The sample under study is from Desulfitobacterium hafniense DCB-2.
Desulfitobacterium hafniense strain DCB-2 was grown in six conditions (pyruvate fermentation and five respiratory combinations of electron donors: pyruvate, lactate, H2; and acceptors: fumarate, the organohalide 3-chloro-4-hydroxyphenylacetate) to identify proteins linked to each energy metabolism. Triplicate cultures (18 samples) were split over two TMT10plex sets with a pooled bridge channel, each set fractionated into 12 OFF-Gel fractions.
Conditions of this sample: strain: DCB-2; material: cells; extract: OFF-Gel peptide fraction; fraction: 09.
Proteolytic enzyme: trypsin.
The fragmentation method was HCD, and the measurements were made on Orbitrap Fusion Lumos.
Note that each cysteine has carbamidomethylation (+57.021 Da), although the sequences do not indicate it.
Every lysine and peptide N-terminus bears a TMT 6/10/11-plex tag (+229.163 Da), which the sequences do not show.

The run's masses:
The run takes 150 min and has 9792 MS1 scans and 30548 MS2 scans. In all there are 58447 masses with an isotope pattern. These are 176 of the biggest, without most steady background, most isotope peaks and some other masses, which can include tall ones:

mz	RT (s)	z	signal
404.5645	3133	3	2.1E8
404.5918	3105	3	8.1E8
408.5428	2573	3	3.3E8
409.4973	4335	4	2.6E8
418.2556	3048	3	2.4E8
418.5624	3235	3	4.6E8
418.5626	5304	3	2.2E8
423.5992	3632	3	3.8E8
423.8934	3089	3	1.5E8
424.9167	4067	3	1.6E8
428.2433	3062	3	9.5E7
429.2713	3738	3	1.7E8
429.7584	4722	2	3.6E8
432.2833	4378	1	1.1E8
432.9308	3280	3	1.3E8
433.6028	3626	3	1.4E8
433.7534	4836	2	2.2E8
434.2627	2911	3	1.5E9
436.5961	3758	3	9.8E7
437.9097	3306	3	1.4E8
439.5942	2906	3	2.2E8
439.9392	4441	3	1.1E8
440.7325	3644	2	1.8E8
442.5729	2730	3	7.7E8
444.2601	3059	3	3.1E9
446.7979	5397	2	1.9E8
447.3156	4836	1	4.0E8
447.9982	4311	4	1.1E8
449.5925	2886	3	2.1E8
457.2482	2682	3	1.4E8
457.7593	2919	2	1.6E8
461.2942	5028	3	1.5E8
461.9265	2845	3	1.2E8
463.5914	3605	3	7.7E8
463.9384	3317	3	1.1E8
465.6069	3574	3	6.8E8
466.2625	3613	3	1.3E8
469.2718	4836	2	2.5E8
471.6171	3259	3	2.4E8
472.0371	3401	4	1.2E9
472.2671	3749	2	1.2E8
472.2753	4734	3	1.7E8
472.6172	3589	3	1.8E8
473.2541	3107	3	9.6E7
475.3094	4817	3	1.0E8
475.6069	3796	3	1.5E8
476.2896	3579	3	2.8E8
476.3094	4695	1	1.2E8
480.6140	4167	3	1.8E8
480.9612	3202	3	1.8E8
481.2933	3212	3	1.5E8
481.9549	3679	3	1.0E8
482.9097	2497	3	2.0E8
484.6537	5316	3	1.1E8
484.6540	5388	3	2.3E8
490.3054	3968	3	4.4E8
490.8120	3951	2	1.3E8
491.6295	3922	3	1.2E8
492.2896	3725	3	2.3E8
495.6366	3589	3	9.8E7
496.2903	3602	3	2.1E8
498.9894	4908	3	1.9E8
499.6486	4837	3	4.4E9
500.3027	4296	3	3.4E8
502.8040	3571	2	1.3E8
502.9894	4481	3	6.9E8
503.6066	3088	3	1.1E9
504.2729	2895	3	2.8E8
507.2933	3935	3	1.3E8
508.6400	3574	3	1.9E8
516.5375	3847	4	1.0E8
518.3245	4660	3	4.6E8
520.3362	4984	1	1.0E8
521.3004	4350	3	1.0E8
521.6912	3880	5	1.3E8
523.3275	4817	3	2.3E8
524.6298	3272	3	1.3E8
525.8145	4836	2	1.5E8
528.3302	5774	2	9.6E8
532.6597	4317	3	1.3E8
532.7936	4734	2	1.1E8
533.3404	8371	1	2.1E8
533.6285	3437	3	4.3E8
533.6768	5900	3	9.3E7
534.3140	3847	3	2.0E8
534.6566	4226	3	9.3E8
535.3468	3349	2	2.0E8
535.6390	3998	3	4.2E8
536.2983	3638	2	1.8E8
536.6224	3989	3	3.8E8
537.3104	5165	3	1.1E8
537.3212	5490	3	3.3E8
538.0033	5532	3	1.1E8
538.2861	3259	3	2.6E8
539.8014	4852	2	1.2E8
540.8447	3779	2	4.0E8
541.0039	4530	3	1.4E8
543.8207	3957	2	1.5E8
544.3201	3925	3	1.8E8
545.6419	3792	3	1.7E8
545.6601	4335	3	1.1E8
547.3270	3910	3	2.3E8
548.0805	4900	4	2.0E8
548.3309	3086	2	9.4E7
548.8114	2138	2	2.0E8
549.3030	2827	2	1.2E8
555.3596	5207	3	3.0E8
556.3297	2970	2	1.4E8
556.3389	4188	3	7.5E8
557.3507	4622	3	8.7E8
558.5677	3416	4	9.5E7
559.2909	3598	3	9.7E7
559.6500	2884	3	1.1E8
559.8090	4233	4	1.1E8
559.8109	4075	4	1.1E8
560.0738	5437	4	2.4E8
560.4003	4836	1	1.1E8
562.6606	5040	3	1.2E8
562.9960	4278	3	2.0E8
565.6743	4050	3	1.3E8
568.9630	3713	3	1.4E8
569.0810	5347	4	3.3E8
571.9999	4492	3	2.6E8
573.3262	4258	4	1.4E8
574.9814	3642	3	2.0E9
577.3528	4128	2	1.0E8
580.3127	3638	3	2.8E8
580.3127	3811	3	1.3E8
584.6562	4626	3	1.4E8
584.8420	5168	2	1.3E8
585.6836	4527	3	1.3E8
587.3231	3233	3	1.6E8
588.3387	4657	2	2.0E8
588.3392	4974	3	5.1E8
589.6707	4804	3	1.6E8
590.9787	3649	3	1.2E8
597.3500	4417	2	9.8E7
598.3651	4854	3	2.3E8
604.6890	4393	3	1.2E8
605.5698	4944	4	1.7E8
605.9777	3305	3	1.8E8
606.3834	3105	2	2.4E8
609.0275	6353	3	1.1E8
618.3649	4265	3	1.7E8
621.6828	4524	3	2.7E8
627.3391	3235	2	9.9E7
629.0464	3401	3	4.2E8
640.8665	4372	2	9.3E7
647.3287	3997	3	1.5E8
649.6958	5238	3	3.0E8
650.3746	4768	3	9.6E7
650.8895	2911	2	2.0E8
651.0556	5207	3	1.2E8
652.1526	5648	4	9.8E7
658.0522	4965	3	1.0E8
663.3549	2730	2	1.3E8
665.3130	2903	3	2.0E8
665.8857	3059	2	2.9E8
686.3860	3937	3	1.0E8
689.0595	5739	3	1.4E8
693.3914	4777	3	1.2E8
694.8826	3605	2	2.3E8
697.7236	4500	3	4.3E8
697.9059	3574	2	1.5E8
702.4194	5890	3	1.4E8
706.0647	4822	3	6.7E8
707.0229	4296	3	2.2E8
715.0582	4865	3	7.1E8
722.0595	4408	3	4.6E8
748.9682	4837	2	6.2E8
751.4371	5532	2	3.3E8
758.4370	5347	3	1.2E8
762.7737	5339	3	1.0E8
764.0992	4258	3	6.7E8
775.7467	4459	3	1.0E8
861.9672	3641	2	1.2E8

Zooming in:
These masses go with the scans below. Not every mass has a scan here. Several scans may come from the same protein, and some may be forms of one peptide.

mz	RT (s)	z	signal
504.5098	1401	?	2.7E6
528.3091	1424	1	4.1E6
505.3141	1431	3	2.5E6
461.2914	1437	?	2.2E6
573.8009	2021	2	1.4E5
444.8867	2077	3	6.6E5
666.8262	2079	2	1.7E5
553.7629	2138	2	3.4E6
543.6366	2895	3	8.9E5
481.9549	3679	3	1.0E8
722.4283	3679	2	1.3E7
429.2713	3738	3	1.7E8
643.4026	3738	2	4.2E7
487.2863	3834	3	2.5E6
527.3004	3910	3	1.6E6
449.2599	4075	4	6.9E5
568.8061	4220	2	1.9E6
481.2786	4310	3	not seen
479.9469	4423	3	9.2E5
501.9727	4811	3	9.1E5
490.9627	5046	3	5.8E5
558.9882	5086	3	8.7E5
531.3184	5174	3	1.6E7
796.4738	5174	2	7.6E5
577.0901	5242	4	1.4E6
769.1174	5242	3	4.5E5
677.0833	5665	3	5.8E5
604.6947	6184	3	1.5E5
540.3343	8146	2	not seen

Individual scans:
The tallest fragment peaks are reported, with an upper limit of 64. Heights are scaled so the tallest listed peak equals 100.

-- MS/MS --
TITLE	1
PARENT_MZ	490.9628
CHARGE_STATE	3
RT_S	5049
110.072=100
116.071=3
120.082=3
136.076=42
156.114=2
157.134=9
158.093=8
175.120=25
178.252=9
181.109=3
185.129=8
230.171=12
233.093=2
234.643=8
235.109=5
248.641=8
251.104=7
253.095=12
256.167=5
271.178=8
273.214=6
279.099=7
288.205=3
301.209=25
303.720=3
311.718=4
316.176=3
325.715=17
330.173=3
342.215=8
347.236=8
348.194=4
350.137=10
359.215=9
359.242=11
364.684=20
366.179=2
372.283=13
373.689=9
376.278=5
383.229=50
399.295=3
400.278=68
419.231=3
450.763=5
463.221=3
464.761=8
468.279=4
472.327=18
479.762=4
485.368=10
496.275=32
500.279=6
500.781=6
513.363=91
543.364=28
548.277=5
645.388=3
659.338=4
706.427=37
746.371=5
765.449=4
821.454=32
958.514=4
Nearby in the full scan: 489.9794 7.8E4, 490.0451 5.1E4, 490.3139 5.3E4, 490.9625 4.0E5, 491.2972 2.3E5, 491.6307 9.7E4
Assignments: 175.120 = y1 +R, 288.205 = y2 +L, 359.242 = y3 +A, 472.327 = y4 +I, 543.364 = y5 +A, 706.427 = y6 +Y, 821.454 = y7 +D, 958.514 = y8 +H, 479.762 = y8(2+), 301.209 = b1 +A, 400.278 = b2 +V, 513.363 = b3 +L, 325.715 = b4(2+) +H, 765.449 = b5 +D, 383.229 = b5(2+), 464.761 = b6(2+) +Y, 500.279 = b7(2+) +A, 158.093 = y1-NH3, 271.178 = y2-NH3, 342.215 = y3-NH3, 273.214 = a1, 372.283 = a2, 485.368 = a3, 157.134 = int(AI-CO), 185.129 = int(AI), 235.109 = int(YA), 251.104 = int(DY-CO), 253.095 = int(HD), 256.167 = int(AIA), 279.099 = int(DY), 348.194 = int(YAI), 350.137 = int(DYA), 366.179 = int(LHD), 419.231 = int(YAIA), 463.221 = int(DYAI), 110.072 = imm H, 136.076 = imm Y, 230.171 = tag ion, 500.781 = b7(2+) iso1
Possible sequences:
#1 AVLHDYAIALR - almost certain

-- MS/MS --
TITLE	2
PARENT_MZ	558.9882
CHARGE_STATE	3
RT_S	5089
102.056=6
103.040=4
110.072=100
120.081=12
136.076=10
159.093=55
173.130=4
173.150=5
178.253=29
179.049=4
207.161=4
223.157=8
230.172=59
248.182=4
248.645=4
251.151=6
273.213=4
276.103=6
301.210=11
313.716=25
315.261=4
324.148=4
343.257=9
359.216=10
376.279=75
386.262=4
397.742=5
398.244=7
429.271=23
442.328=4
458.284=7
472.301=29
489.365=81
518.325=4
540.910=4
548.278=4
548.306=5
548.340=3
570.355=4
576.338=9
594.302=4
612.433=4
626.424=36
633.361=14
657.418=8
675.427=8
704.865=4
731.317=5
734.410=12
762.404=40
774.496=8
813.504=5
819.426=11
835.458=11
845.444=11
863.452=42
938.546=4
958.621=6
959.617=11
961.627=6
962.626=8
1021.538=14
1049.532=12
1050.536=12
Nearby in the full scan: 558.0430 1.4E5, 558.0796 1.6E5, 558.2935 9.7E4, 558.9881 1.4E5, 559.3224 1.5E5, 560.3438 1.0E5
Assignments: 376.279 = y1 +K, 489.365 = y2 +L, 626.424 = y3 +H, 313.716 = y3(2+), 301.210 = b1 +A, 429.271 = b2 +Q, 576.338 = b3 +F, 633.361 = b4 +G, 762.404 = b5 +E, 863.452 = b6 +T, 1049.532 = b7 +W, 398.244 = y4-NH3(2+), 845.444 = b6-H2O, 273.213 = a1, 548.340 = a3, 734.410 = a5, 835.458 = a6, 1021.538 = a7, 223.157 = int(HL-CO), 251.151 = int(HL), 324.148 = int(WH), 102.056 = imm E, 110.072 = imm H, 120.081 = imm F, 159.093 = imm W, 230.172 = tag ion, 1050.536 = b7 iso1
Possible sequences:
#1 AQFGETWHLK - almost certain

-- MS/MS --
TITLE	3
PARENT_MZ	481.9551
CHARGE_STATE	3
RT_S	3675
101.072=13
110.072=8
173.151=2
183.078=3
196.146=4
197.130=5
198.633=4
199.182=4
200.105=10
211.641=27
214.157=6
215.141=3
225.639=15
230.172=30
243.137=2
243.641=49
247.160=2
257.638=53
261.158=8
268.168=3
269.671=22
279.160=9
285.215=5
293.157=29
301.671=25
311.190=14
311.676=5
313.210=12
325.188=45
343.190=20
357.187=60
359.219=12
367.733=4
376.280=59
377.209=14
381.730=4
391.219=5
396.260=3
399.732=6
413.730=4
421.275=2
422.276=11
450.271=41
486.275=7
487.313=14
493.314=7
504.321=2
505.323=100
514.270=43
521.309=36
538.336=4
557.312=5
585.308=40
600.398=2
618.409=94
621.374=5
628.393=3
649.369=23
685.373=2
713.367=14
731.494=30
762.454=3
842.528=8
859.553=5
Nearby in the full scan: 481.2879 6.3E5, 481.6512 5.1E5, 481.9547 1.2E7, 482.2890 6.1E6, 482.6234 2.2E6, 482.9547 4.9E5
Assignments: 376.280 = y1 +K, 505.323 = y2 +E, 618.409 = y3 +L, 731.494 = y4 +I, 859.553 = y5 +Q, 377.209 = b1 +M(ox), 514.270 = b2 +H, 257.638 = b2(2+), 585.308 = b3 +A, 293.157 = b3(2+), 713.367 = b4 +Q, 357.187 = b4(2+), 413.730 = b5(2+) +I, 487.313 = y2-H2O, 600.398 = y3-H2O, 842.528 = y5-NH3, 421.275 = y5-H2O(2+), 450.271 = b2-CH4SO, 521.309 = b3-CH4SO, 649.369 = b4-CH4SO, 762.454 = b5-CH4SO, 486.275 = a2, 557.312 = a3, 685.373 = a4, 200.105 = int(AQ), 215.141 = int(LE-CO), 243.137 = int(LE), 101.072 = imm Q, 110.072 = imm H, 230.172 = tag ion
Possible sequences:
#1 M(ox)HAQILEK - almost certain

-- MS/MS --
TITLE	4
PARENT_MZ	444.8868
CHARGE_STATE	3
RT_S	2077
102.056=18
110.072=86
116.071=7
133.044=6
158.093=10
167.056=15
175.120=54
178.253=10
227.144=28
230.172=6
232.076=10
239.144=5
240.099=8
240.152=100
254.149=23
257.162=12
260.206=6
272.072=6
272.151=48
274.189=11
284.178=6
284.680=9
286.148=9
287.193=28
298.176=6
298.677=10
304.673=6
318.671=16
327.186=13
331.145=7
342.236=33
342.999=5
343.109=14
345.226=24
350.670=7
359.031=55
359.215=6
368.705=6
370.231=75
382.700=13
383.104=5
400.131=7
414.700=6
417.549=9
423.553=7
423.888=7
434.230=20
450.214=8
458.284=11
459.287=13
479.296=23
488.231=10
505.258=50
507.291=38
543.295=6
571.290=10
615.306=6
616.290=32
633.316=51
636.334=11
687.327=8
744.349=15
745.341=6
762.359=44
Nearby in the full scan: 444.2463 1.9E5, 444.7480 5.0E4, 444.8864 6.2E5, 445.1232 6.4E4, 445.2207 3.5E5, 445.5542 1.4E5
Assignments: 175.120 = y1 +R, 274.189 = y2 +V, 345.226 = y3 +A, 505.258 = y4 +C, 633.316 = y5 +Q, 762.359 = y6 +E, 450.214 = y7(2+) +H, 287.193 = b1 +G, 434.230 = b2 +M(ox), 571.290 = b3 +H, 286.148 = b3(2+), 350.670 = b4(2+) +E, 414.700 = b5(2+) +Q, 158.093 = y1-NH3, 257.162 = y2-NH3, 488.231 = y4-NH3, 616.290 = y5-NH3, 744.349 = y6-H2O, 745.341 = y6-NH3, 370.231 = b2-CH4SO, 507.291 = b3-CH4SO, 636.334 = b4-CH4SO, 543.295 = a3, 423.553 = prec-CH4SO(3+), 232.076 = int(CA), 331.145 = int(CAV), 102.056 = imm E, 110.072 = imm H, 133.044 = imm C(cam), 230.172 = tag ion, 423.888 = prec-CH4SO(3+) iso1
Possible sequences:
#1 GM(ox)HEQCAVR - almost certain

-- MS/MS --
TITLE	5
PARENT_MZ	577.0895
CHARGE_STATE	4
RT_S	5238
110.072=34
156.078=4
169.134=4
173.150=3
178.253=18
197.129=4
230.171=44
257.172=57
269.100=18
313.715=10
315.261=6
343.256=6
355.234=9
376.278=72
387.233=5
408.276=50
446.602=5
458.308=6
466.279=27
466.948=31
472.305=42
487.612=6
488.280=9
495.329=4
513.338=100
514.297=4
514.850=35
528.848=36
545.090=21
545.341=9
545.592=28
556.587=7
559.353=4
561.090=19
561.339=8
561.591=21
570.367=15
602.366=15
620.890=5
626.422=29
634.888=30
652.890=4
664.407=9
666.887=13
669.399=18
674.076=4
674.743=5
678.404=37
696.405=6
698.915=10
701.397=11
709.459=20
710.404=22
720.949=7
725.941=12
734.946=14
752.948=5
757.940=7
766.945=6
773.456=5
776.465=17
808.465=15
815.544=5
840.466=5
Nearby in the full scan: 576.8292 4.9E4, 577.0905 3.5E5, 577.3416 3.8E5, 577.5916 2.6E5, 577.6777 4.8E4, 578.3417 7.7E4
Assignments: 376.278 = y1 +K, 513.338 = y2 +H, 257.172 = y2(2+), 626.422 = y3 +I, 313.715 = y3(2+), 773.456 = y4 +M(ox), 387.233 = y4(2+), 343.256 = b1 +I, 815.544 = b3 +KD, 408.276 = b3(2+), 472.305 = b4(2+) +Q, 528.848 = b5(2+) +I, 602.366 = b6(2+) +M(ox), 666.887 = b7(2+) +E, 710.404 = b8(2+) +S, 766.945 = b9(2+) +L, 840.466 = b10(2+) +M(ox), 495.329 = y2-H2O, 709.459 = y4-CH4SO, 355.234 = y4-CH4SO(2+), 701.397 = b8-H2O(2+), 757.940 = b9-H2O(2+), 315.261 = a1, 561.090 = prec-CH4SO(4+), 110.072 = imm H, 230.171 = tag ion, 561.339 = prec-CH4SO(4+) iso1
Possible sequences:
#1 IKDQIM(ox)ESLM(ox)IHK - almost certain

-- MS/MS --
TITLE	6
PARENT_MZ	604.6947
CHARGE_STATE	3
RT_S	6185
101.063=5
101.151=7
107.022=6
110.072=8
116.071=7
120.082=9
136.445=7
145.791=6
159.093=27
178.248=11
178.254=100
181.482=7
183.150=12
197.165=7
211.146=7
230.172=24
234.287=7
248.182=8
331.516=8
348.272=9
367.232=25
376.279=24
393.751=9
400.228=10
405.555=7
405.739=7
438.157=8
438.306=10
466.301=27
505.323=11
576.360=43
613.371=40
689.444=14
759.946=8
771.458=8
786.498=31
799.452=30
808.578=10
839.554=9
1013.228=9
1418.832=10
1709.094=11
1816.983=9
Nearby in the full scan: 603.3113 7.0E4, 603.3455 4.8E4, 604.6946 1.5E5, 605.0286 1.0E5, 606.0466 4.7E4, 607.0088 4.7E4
Assignments: 376.279 = y1 +K, 505.323 = y2 +E, 576.360 = y3 +A, 689.444 = y4 +L, 786.498 = y5 +P, 393.751 = y5(2+), 367.232 = b1 +H, 466.301 = b2 +V, 613.371 = b3 +F, 799.452 = b4 +W, 400.228 = b4(2+), 438.306 = a2, 771.458 = a4, 183.150 = int(PL-CO), 211.146 = int(PL), 110.072 = imm H, 120.082 = imm F, 159.093 = imm W, 230.172 = tag ion
Possible sequences:
#1 HVFWLNPLAEK - almost certain

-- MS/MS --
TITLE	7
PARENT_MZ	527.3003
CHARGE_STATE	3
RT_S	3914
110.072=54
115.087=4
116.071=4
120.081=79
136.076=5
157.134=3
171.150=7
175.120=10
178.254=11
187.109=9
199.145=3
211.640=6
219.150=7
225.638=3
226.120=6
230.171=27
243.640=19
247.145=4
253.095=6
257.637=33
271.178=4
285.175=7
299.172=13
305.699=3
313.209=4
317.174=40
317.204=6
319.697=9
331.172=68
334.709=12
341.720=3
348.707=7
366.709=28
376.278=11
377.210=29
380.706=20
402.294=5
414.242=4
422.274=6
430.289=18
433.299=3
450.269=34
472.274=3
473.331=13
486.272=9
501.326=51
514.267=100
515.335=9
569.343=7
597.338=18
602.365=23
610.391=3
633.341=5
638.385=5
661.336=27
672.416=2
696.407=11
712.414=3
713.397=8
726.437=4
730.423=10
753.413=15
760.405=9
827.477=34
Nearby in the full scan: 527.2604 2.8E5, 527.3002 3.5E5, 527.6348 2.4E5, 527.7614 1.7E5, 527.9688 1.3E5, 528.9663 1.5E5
Assignments: 175.120 = y1 +R, 515.335 = y5, 602.365 = y6 +S, 730.423 = y7 +Q, 827.477 = y8 +P, 414.242 = y8(2+), 317.204 = b1 +S, 430.289 = b2 +L, 501.326 = b3 +A, 638.385 = b4 +H, 319.697 = b4(2+), 753.413 = b5 +D, 377.210 = b5(2+), 271.178 = y2-NH3, 712.414 = y7-H2O, 713.397 = y7-NH3, 402.294 = a2, 473.331 = a3, 610.391 = a4, 110.072 = imm H, 230.171 = tag ion
Possible sequences:
#1 SLAHDPQSGGILR - almost certain

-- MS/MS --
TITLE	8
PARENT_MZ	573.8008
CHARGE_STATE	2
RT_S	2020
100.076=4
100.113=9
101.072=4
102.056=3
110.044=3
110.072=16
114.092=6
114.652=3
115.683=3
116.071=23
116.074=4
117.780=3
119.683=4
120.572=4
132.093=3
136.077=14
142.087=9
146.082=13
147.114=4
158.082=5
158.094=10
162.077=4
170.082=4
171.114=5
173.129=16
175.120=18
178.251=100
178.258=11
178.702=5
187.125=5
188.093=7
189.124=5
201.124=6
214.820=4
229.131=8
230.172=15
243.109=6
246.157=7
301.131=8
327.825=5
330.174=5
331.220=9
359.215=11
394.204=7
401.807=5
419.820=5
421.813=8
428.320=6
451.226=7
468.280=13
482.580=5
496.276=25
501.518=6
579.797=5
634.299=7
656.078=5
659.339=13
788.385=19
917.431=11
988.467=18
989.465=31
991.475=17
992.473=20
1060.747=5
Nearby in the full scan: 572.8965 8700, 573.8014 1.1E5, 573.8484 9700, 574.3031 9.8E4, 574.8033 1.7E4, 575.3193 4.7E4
Assignments: 175.120 = y1 +R, 246.157 = y2 +A, 788.385 = y6, 359.215 = b1 +E, 496.276 = b2 +H, 659.339 = b3 +Y, 394.204 = b4(2+) +Q, 451.226 = b5(2+) +N, 158.094 = y1-NH3, 229.131 = y2-NH3, 634.299 = y5-NH3, 331.220 = a1, 468.280 = a2, 101.072 = imm Q, 102.056 = imm E, 110.072 = imm H, 136.077 = imm Y, 230.172 = tag ion
Possible sequences:
#1 EHYQNAR - more likely than not

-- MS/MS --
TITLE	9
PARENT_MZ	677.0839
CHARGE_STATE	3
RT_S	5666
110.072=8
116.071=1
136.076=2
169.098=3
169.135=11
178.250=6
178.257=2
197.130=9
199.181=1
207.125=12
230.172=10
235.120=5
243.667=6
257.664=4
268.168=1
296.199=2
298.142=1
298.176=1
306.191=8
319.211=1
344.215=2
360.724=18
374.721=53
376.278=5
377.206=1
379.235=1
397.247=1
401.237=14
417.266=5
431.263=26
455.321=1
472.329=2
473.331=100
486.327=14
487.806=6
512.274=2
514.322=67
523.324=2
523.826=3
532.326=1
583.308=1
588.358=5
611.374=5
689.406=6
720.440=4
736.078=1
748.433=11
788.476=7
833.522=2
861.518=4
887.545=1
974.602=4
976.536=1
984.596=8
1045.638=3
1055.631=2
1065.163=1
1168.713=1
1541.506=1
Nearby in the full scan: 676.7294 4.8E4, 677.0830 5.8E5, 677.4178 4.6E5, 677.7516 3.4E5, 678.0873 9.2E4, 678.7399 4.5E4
Assignments: 376.278 = y1 +K, 473.331 = y2 +P, 588.358 = y3 +D, 689.406 = y4 +T, 788.476 = y5 +V, 887.545 = y6 +V, 984.596 = y7 +P, 1055.631 = y8 +A, 1168.713 = y9 +L, 344.215 = b1 +N, 401.237 = b2 +G, 514.322 = b3 +I, 611.374 = b4 +P, 748.433 = b5 +H, 374.721 = b5(2+), 861.518 = b6 +L, 431.263 = b6(2+), 974.602 = b7 +L, 487.806 = b7(2+), 1045.638 = b8 +A, 523.324 = b8(2+), 455.321 = y2-H2O, 486.327 = a3, 720.440 = a5, 833.522 = a6, 169.098 = int(AP), 169.135 = int(PV-CO), 197.130 = int(PV), 207.125 = int(PH-CO), 235.120 = int(PH), 268.168 = int(GIP), 296.199 = int(PVV), 397.247 = int(PVVT), 512.274 = int(PVVTD), 532.326 = int(PHLLA), 110.072 = imm H, 230.172 = tag ion
Possible sequences:
#1 NGIPHLLAPVVTDPK - more likely than not
#2 NGIPHLIAPVVTDPK - less likely
The I/L forms fit the peaks equally well.

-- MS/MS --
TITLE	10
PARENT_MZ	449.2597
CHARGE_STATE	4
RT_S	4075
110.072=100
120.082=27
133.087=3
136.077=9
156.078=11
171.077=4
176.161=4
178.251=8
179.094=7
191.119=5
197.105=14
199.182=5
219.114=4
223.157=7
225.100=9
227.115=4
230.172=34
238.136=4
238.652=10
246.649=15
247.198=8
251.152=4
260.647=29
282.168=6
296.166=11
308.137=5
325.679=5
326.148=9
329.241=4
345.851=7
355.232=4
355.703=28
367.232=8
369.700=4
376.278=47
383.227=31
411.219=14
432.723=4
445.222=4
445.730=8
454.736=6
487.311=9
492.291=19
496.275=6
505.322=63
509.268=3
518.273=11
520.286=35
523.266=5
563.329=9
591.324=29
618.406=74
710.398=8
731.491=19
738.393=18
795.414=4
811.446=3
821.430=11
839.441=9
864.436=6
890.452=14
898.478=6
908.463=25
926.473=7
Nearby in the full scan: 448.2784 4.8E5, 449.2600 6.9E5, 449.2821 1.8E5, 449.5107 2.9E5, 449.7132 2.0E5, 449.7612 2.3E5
Assignments: 376.278 = y1 +K, 505.322 = y2 +E, 618.406 = y3 +L, 731.491 = y4 +I, 383.227 = b1 +H(ox), 520.286 = b2 +H, 260.647 = b2(2+), 591.324 = b3 +A, 296.166 = b3(2+), 738.393 = b4 +F, 369.700 = b4(2+), 839.441 = b5 +T, 926.473 = b6 +S, 487.311 = y2-H2O, 821.430 = b5-H2O, 411.219 = b5-H2O(2+), 908.463 = b6-H2O, 454.736 = b6-H2O(2+), 523.266 = b7-H2O(2+), 355.232 = a1, 492.291 = a2, 563.329 = a3, 710.398 = a4, 811.446 = a5, 898.478 = a6, 191.119 = int(AF-CO), 197.105 = int(SH-CO), 219.114 = int(AF), 223.157 = int(HI-CO), 225.100 = int(SH), 251.152 = int(HI), 308.137 = int(TSH-H2O), 326.148 = int(TSH), 110.072 = imm H, 120.082 = imm F, 230.172 = tag ion
Possible sequences:
#1 H(ox)HAFTSHILEK - about even
#2 HH(ox)AFTSHILEK - less likely
These differ only in where the modification sits.

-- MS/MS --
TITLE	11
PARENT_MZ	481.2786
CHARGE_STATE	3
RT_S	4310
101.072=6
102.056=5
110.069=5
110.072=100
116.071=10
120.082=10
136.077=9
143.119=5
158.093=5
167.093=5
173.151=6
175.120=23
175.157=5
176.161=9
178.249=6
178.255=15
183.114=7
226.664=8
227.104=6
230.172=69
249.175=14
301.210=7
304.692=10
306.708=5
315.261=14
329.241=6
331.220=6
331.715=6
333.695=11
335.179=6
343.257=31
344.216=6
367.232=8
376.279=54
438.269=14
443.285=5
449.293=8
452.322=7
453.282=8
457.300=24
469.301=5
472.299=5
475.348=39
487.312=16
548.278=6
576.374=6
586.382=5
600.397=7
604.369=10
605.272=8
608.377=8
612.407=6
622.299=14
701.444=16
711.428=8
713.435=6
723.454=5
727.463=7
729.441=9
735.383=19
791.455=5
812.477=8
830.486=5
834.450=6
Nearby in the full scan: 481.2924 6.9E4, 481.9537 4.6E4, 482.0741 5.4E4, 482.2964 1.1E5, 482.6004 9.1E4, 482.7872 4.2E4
Assignments: 175.120 = y1 +R, 622.299 = y4 +W(kyn)QE, 735.383 = y5 +L, 834.450 = y6 +V, 343.257 = b1 +I, 608.377 = b3 +HQ, 304.692 = b3(2+), 158.093 = y1-NH3, 605.272 = y4-NH3, 315.261 = a1, 452.322 = a2, 101.072 = imm Q, 102.056 = imm E, 110.072 = imm H, 230.172 = tag ion
Possible sequences:
#1 IHQVLW(kyn)QER - highly likely

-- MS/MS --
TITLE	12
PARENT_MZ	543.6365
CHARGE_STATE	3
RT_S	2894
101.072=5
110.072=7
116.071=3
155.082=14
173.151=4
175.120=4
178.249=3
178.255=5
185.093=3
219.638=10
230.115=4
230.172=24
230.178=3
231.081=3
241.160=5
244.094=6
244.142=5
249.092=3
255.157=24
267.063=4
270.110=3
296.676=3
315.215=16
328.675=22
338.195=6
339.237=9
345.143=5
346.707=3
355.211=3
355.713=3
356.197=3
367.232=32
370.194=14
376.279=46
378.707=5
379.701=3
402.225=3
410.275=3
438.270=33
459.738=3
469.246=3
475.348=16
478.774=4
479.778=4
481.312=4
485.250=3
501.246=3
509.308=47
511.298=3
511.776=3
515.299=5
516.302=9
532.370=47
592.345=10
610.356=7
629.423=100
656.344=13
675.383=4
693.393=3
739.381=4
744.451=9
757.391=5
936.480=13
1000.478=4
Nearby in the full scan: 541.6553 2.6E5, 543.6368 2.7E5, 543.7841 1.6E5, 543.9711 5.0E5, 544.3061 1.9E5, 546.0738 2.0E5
Assignments: 376.279 = y1 +K, 475.348 = y2 +V, 532.370 = y3 +G, 629.423 = y4 +P, 315.215 = y4(2+), 744.451 = y5 +D, 367.232 = b1 +H, 438.270 = b2 +A, 219.638 = b2(2+), 509.308 = b3 +A, 255.157 = b3(2+), 656.344 = b4 +M(ox), 328.675 = b4(2+), 757.391 = b5 +T, 1000.478 = b7 +QD, 478.774 = y7-NH3(2+), 592.345 = b4-CH4SO, 693.393 = b5-CH4SO, 739.381 = b5-H2O, 370.194 = b5-H2O(2+), 936.480 = b7-CH4SO, 339.237 = a1, 410.275 = a2, 481.312 = a3, 155.082 = int(PG), 230.115 = int(TQ), 231.081 = int(M(ox)T-H2O), 244.094 = int(QD), 249.092 = int(M(ox)T), 270.110 = int(DPG), 345.143 = int(TQD), 101.072 = imm Q, 110.072 = imm H, 230.172 = tag ion
Possible sequences:
#1 HAAM(ox)TQDPGVK - almost certain

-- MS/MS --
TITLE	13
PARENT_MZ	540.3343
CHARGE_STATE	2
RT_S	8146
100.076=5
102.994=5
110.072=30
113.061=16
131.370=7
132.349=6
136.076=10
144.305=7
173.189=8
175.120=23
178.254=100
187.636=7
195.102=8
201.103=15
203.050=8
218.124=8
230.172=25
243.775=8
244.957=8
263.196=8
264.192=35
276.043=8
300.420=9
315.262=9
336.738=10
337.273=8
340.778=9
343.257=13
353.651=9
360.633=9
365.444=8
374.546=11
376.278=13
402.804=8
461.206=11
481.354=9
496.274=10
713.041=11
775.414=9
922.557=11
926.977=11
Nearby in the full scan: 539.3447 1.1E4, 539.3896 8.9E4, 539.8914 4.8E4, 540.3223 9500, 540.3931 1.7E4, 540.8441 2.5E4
Assignments: nothing assigned
Possible sequences: unidentified

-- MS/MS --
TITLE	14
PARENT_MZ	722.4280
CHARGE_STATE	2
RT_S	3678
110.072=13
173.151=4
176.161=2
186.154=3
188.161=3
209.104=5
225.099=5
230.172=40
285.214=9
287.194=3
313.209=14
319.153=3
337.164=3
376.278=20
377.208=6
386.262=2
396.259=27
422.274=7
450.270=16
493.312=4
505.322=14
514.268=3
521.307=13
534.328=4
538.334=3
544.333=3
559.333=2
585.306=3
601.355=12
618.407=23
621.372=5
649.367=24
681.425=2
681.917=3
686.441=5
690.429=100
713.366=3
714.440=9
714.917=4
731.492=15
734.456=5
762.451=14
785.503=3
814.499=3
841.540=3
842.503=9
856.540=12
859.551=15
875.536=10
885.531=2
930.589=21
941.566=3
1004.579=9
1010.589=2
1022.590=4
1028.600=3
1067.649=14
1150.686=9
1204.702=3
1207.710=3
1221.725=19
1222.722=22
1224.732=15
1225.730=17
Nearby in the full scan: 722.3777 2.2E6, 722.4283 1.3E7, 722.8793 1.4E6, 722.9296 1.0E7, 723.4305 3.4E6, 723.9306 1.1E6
Same neutral mass as scan 3, in a different charge state and at about the same time. Recurring here: that scan's b2, b3, b4, y1, y2, y3, y4 and y5.
Assignments: 376.278 = y1 +K, 505.322 = y2 +E, 618.407 = y3 +L, 731.492 = y4 +I, 859.551 = y5 +Q, 930.589 = y6 +A, 1067.649 = y7 +H, 534.328 = y7(2+), 377.208 = b1 +M(ox), 514.268 = b2 +H, 585.306 = b3 +A, 713.366 = b4 +Q, 841.540 = y5-H2O, 450.270 = b2-CH4SO, 521.307 = b3-CH4SO, 649.367 = b4-CH4SO, 762.451 = b5-CH4SO, 875.536 = b6-CH4SO, 1004.579 = b7-CH4SO, 690.429 = prec-CH4SO(2+), 337.164 = int(HAQ), 110.072 = imm H, 230.172 = tag ion
Possible sequences:
#1 M(ox)HAQILEK - almost certain

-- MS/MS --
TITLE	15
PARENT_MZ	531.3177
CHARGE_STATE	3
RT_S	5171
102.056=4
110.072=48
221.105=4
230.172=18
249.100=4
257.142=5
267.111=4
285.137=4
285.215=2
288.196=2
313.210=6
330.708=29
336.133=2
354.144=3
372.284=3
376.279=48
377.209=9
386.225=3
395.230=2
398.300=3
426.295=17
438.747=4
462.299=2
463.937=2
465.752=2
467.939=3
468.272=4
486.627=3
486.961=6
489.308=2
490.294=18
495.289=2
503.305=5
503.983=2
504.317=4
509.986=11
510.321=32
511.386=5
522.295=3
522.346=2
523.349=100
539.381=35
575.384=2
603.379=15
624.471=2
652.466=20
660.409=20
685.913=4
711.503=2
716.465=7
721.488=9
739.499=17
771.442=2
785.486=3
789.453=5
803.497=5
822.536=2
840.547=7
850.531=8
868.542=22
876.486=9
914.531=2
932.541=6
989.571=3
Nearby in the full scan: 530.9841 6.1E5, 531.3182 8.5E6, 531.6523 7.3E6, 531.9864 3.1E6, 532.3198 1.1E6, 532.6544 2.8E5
Assignments: 376.279 = y1 +K, 523.349 = y2 +F, 660.409 = y3 +H, 330.708 = y3(2+), 789.453 = y4 +E, 395.230 = y4(2+), 876.486 = y5 +S, 438.747 = y5(2+), 989.571 = y6 +L, 495.289 = y6(2+), 377.209 = b1 +M(ox), 490.294 = b2 +L, 603.379 = b3 +L, 716.465 = b4 +L, 803.497 = b5 +S, 932.541 = b6 +E, 771.442 = y4-H2O, 386.225 = y4-H2O(2+), 426.295 = b2-CH4SO, 539.381 = b3-CH4SO, 652.466 = b4-CH4SO, 739.499 = b5-CH4SO, 785.486 = b5-H2O, 868.542 = b6-CH4SO, 914.531 = b6-H2O, 462.299 = a2, 575.384 = a3, 509.986 = prec-CH4SO(3+), 249.100 = int(EH-H2O), 257.142 = int(HF-CO), 267.111 = int(EH), 285.137 = int(HF), 336.133 = int(SEH-H2O), 354.144 = int(SEH), 102.056 = imm E, 110.072 = imm H, 230.172 = tag ion
Possible sequences:
#1 M(ox)LLLSEHFK - almost certain

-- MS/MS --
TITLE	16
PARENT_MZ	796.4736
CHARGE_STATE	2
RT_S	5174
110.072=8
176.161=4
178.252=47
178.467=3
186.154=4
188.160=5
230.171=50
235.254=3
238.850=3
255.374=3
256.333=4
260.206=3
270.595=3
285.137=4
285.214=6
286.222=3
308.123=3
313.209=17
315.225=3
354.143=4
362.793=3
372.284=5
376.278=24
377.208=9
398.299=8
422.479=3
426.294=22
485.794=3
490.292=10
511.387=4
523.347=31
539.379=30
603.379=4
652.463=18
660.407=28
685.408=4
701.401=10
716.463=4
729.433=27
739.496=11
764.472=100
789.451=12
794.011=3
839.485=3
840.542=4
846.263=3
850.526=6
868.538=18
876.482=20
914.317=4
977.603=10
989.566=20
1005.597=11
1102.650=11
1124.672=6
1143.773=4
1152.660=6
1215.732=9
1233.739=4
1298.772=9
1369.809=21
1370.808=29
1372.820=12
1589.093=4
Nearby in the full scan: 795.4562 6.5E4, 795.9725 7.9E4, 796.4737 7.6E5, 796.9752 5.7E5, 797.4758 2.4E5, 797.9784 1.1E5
The same neutral mass as scan 15, in a different charge state and at about the same time. The peaks in common include that scan's b3, b4, y1, y2, y3, y4, y5 and y6.
Assignments: 376.278 = y1 +K, 523.347 = y2 +F, 660.407 = y3 +H, 789.451 = y4 +E, 876.482 = y5 +S, 989.566 = y6 +L, 1102.650 = y7 +L, 1215.732 = y8 +L, 377.208 = b1 +M(ox), 490.292 = b2 +L, 603.379 = b3 +L, 716.463 = b4 +L, 426.294 = b2-CH4SO, 539.379 = b3-CH4SO, 652.463 = b4-CH4SO, 739.496 = b5-CH4SO, 868.538 = b6-CH4SO, 1005.597 = b7-CH4SO, 1152.660 = b8-CH4SO, 764.472 = prec-CH4SO(2+), 354.143 = int(SEH), 110.072 = imm H, 230.171 = tag ion
Possible sequences:
#1 M(ox)LLLSEHFK - almost certain

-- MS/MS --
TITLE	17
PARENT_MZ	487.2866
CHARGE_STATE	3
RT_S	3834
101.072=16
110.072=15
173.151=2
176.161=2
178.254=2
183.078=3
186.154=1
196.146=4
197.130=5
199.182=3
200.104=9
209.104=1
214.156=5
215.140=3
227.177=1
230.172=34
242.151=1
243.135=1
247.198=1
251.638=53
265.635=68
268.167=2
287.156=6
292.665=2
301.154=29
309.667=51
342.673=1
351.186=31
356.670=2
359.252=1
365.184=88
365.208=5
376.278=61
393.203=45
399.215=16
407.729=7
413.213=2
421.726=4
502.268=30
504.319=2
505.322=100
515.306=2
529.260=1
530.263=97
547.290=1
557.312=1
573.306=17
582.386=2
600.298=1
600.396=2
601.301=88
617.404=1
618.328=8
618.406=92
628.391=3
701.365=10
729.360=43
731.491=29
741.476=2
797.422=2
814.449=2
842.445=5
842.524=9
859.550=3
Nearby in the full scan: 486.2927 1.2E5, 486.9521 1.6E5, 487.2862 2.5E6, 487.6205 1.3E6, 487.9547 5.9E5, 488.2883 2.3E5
Against scan 3, this peptide measures about 15.99 Da heavier. The peaks in common include scan 3's y1, y2, y3, y4 and y5. Moved by the same mass, divided by the ion's charge: scan 3's b1 to 393.203, b2 to 530.263, b2(2+) to 265.635, b3 to 601.301, b3(2+) to 301.154.
Assignments: 376.278 = y1 +K, 505.322 = y2 +E, 618.406 = y3 +L, 731.491 = y4 +I, 859.550 = y5 +Q, 393.203 = b1 +M(diox), 530.263 = b2 +H, 265.635 = b2(2+), 601.301 = b3 +A, 301.154 = b3(2+), 729.360 = b4 +Q, 365.184 = b4(2+), 842.445 = b5 +I, 421.726 = b5(2+), 359.252 = y1-NH3, 600.396 = y3-H2O, 842.524 = y5-NH3, 356.670 = b4-NH3(2+), 413.213 = b5-NH3(2+), 365.208 = a1, 502.268 = a2, 573.306 = a3, 701.365 = a4, 814.449 = a5, 199.182 = int(IL-CO), 200.104 = int(AQ), 209.104 = int(HA), 214.156 = int(QI-CO), 215.140 = int(LE-CO), 227.177 = int(IL), 242.151 = int(QI), 243.135 = int(LE), 101.072 = imm Q, 110.072 = imm H, 230.172 = tag ion
Possible sequences:
#1 M(diox)HAQILEK - highly likely

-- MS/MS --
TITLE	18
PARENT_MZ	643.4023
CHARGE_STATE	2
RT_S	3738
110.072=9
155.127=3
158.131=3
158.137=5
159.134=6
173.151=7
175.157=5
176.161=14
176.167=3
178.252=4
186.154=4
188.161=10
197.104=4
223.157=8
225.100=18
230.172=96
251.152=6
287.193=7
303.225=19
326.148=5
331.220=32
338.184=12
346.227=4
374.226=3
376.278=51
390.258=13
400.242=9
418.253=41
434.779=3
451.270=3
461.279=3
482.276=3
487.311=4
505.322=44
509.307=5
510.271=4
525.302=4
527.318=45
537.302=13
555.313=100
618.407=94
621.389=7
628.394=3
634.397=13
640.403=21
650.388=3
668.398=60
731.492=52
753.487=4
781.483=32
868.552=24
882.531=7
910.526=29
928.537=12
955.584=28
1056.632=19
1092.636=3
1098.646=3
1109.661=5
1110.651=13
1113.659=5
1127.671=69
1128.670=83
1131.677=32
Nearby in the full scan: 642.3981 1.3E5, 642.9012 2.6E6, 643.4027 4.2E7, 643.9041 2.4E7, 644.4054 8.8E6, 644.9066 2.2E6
Assignments: 376.278 = y1 +K, 505.322 = y2 +E, 618.407 = y3 +L, 731.492 = y4 +I, 868.552 = y5 +H, 434.779 = y5(2+), 955.584 = y6 +S, 331.220 = b1 +T, 418.253 = b2 +S, 555.313 = b3 +H, 668.398 = b4 +I, 781.483 = b5 +L, 910.526 = b6 +E, 487.311 = y2-H2O, 400.242 = b2-H2O, 537.302 = b3-H2O, 650.388 = b4-H2O, 303.225 = a1, 390.258 = a2, 527.318 = a3, 640.403 = a4, 753.487 = a5, 882.531 = a6, 634.397 = prec-H2O(2+), 197.104 = int(SH-CO), 223.157 = int(HI-CO), 225.100 = int(SH), 251.152 = int(HI), 338.184 = int(SHI), 451.270 = int(SHIL), 110.072 = imm H, 230.172 = tag ion
Possible sequences:
#1 TSHILEK - almost certain

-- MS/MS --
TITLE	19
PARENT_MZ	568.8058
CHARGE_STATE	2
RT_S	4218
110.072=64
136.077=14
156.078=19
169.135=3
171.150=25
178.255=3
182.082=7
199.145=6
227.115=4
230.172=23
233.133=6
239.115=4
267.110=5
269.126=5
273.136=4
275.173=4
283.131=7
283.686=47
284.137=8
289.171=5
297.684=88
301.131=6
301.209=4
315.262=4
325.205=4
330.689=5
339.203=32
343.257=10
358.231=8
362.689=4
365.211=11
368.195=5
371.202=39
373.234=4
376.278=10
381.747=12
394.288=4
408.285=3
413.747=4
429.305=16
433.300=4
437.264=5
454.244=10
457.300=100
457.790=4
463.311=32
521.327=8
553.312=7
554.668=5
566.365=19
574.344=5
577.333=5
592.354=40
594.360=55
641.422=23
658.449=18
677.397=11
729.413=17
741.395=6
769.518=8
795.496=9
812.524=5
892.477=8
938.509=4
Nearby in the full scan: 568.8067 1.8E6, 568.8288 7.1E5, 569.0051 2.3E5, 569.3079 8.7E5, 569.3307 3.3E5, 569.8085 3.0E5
Assignments: 182.082 = y1 +Y, 283.131 = y2 +T, 343.257 = b1 +L, 457.300 = b2 +N, 594.360 = b3 +H, 741.395 = b4 +M(ox), 371.202 = b4(2+), 577.333 = b3-NH3, 677.397 = b4-CH4SO, 362.689 = b4-NH3(2+), 938.509 = b6-NH3, 315.262 = a1, 429.305 = a2, 566.365 = a3, 110.072 = imm H, 136.077 = imm Y, 230.172 = tag ion
Possible sequences:
#1 LNHM(ox)ITY - almost certain

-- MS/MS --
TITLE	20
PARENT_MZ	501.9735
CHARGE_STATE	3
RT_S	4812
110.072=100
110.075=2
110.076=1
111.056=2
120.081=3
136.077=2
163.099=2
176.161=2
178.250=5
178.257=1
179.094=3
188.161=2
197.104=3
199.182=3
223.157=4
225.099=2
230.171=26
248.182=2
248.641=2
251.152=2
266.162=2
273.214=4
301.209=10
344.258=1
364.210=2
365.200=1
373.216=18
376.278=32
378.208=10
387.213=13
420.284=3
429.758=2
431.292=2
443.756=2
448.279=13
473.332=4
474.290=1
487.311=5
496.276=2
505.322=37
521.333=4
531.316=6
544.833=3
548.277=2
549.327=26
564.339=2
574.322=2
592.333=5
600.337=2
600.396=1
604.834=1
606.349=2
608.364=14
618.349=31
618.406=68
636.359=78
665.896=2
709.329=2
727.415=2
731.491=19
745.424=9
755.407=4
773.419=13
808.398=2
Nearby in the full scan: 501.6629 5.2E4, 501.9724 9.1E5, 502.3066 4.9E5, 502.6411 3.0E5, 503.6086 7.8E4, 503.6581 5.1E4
Relative to scan 18, this peptide measures about 218.11 Da heavier. The peaks in common include scan 18's y1, y2, y3 and y4. Moved by the same mass: scan 18's b1 to 549.327 (b3 here), b2 to 636.359 (b4 here), b3 to 773.419 (b5 here).
Assignments: 376.278 = y1 +K, 505.322 = y2 +E, 618.406 = y3 +L, 731.491 = y4 +I, 301.209 = b1 +A, 448.279 = b2 +F, 549.327 = b3 +T, 636.359 = b4 +S, 773.419 = b5 +H, 387.213 = b5(2+), 443.756 = b6(2+) +I, 487.311 = y2-H2O, 600.396 = y3-H2O, 531.316 = b3-H2O, 618.349 = b4-H2O, 755.407 = b5-H2O, 378.208 = b5-H2O(2+), 273.214 = a1, 420.284 = a2, 521.333 = a3, 608.364 = a4, 745.424 = a5, 197.104 = int(SH-CO), 223.157 = int(HI-CO), 225.099 = int(SH), 251.152 = int(HI), 110.072 = imm H, 120.081 = imm F, 230.171 = tag ion
Possible sequences:
#1 AFTSHILEK - almost certain

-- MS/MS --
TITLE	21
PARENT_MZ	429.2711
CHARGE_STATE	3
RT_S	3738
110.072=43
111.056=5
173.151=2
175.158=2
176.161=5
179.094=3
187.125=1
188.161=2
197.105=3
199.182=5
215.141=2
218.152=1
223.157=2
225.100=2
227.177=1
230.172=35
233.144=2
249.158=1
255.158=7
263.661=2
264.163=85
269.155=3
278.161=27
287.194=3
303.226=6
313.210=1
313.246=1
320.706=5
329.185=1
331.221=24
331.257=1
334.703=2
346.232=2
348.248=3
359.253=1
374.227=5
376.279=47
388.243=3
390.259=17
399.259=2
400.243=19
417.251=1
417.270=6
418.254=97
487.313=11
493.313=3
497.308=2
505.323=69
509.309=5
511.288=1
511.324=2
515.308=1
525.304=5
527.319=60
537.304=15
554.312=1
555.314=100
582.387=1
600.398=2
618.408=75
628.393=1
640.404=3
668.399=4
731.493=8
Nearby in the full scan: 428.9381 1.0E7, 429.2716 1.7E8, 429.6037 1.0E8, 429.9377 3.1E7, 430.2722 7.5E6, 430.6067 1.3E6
The same neutral mass as scan 18, at another charge and at about the same time. The peaks in common include that scan's b1, b2, b3, b4, y1, y2, y3 and y4.
Assignments: 376.279 = y1 +K, 505.323 = y2 +E, 618.408 = y3 +L, 731.493 = y4 +I, 331.221 = b1 +T, 418.254 = b2 +S, 555.314 = b3 +H, 278.161 = b3(2+), 668.399 = b4 +I, 334.703 = b4(2+), 359.253 = y1-NH3, 487.313 = y2-H2O, 600.398 = y3-H2O, 400.243 = b2-H2O, 537.304 = b3-H2O, 269.155 = b3-H2O(2+), 303.226 = a1, 390.259 = a2, 527.319 = a3, 640.404 = a4, 197.105 = int(SH-CO), 199.182 = int(IL-CO), 225.100 = int(SH), 227.177 = int(IL), 110.072 = imm H, 230.172 = tag ion
Possible sequences:
#1 TSHILEK - almost certain

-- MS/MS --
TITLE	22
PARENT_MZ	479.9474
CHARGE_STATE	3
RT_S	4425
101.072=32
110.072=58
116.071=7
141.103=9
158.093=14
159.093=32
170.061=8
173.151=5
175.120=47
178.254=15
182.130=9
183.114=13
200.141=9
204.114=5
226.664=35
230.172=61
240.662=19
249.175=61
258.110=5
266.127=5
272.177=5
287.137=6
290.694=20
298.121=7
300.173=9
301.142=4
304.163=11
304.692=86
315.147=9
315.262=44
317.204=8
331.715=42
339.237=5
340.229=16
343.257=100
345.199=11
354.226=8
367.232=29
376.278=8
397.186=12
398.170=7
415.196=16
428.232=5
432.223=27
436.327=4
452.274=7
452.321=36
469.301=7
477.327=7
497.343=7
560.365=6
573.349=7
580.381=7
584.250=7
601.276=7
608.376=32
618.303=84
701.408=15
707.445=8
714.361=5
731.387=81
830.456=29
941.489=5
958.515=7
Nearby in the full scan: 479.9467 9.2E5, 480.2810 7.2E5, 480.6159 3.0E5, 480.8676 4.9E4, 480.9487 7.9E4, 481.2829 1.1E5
Against scan 11, the neutral mass is about 3.99 Da lighter. Recurring here: that scan's b1, b3, b3(2+) and y1. Moved by the same mass: that scan's y4 to 618.303, y5 to 731.387, y6 to 830.456.
Assignments: 175.120 = y1 +R, 304.163 = y2 +E, 432.223 = y3 +Q, 618.303 = y4 +W, 731.387 = y5 +L, 830.456 = y6 +V, 958.515 = y7 +Q, 343.257 = b1 +I, 240.662 = b2(2+) +H, 608.376 = b3 +Q, 304.692 = b3(2+), 707.445 = b4 +V, 354.226 = b4(2+), 158.093 = y1-NH3, 287.137 = y2-NH3, 415.196 = y3-NH3, 601.276 = y4-NH3, 301.142 = y4-NH3(2+), 714.361 = y5-NH3, 941.489 = y7-NH3, 315.262 = a1, 452.321 = a2, 580.381 = a3, 258.110 = int(QE), 266.127 = int(HQ), 272.177 = int(LW-CO), 300.173 = int(LW), 315.147 = int(WQ), 428.232 = int(LWQ), 101.072 = imm Q, 110.072 = imm H, 159.093 = imm W, 230.172 = tag ion
Possible sequences:
#1 IHQVLWQER - almost certain

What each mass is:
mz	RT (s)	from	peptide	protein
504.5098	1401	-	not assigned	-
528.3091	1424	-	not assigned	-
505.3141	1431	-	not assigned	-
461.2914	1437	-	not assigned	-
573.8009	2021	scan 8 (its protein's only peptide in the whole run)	EHYQNAR (uncertain)	PF13835 domain protein (B8FVU8), if the peptide is right (rests on one peptide)
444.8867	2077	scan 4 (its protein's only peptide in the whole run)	GM(ox)HEQCAVR	Uncharacterized protein (B8G070) (rests on one peptide)
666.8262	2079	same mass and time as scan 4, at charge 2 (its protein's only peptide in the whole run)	GM(ox)HEQCAVR	Uncharacterized protein (B8G070) (rests on one peptide)
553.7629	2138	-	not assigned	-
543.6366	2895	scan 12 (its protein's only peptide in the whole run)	HAAM(ox)TQDPGVK	Manganese containing catalase (B8FP08) (rests on one peptide)
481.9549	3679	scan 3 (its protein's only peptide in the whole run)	M(ox)HAQILEK	Rubrerythrin (B8FTA1) (rests on one peptide)
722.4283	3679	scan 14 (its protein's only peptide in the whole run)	M(ox)HAQILEK	Rubrerythrin (B8FTA1) (rests on one peptide)
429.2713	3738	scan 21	TSHILEK	rpmI
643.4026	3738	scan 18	TSHILEK	rpmI
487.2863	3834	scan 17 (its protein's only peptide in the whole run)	M(diox)HAQILEK	Rubrerythrin (B8FTA1) (rests on one peptide)
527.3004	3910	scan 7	SLAHDPQSGGILR	addB
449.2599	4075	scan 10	H(ox)HAFTSHILEK (uncertain)	rpmI, if the peptide is right
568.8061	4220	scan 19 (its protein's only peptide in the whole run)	LNHM(ox)ITY	Transcriptional regulator, GntR family (B8FP89) (rests on one peptide)
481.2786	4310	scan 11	IHQVLW(kyn)QER	VWA containing CoxE family protein (B8FWH3)
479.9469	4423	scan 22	IHQVLWQER	VWA containing CoxE family protein (B8FWH3)
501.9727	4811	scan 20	AFTSHILEK	rpmI
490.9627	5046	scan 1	AVLHDYAIALR	addB
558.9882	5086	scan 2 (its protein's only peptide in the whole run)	AQFGETWHLK	PAS modulated sigma54 specific transcriptional regulator, Fis family (B8FXH0) (rests on one peptide)
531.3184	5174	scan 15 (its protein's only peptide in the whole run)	M(ox)LLLSEHFK	Polyprenyl synthetase (B8G2N2) (rests on one peptide)
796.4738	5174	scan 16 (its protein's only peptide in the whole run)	M(ox)LLLSEHFK	Polyprenyl synthetase (B8G2N2) (rests on one peptide)
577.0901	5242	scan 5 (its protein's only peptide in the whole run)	IKDQIM(ox)ESLM(ox)IHK	Oligopeptide/dipeptide ABC transporter, ATPase subunit (B8G200) (rests on one peptide)
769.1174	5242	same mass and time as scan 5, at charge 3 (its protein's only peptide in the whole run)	IKDQIM(ox)ESLM(ox)IHK	Oligopeptide/dipeptide ABC transporter, ATPase subunit (B8G200) (rests on one peptide)
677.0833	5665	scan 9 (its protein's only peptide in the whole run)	NGIPHLLAPVVTDPK (I or L uncertain)	Cell divisionFtsK/SpoIIIE (B8FYQ4) (rests on one peptide)
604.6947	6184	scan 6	HVFWLNPLAEK	VWA containing CoxE family protein (B8FWH3)
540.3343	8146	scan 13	not assigned	-

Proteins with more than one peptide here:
- Scans 1 and 7: 2 peptides of ATP-dependent helicase/deoxyribonuclease subunit B (addB, B8FXD8). These scans cover residues 48-60 and 817-827 of its 1218 residues.
- Scans 6, 11 and 22: 2 peptides of VWA containing CoxE family protein (Dhaf_2760, B8FWH3). These scans cover residues 204-212 and 421-431 of its 468 residues.
- Scans 18, 20 and 21: 2 peptides of Large ribosomal subunit protein bL35 (rpmI, B8FZK1). These scans cover residues 27-35 of its 65 residues. Scan 10 may belong here too.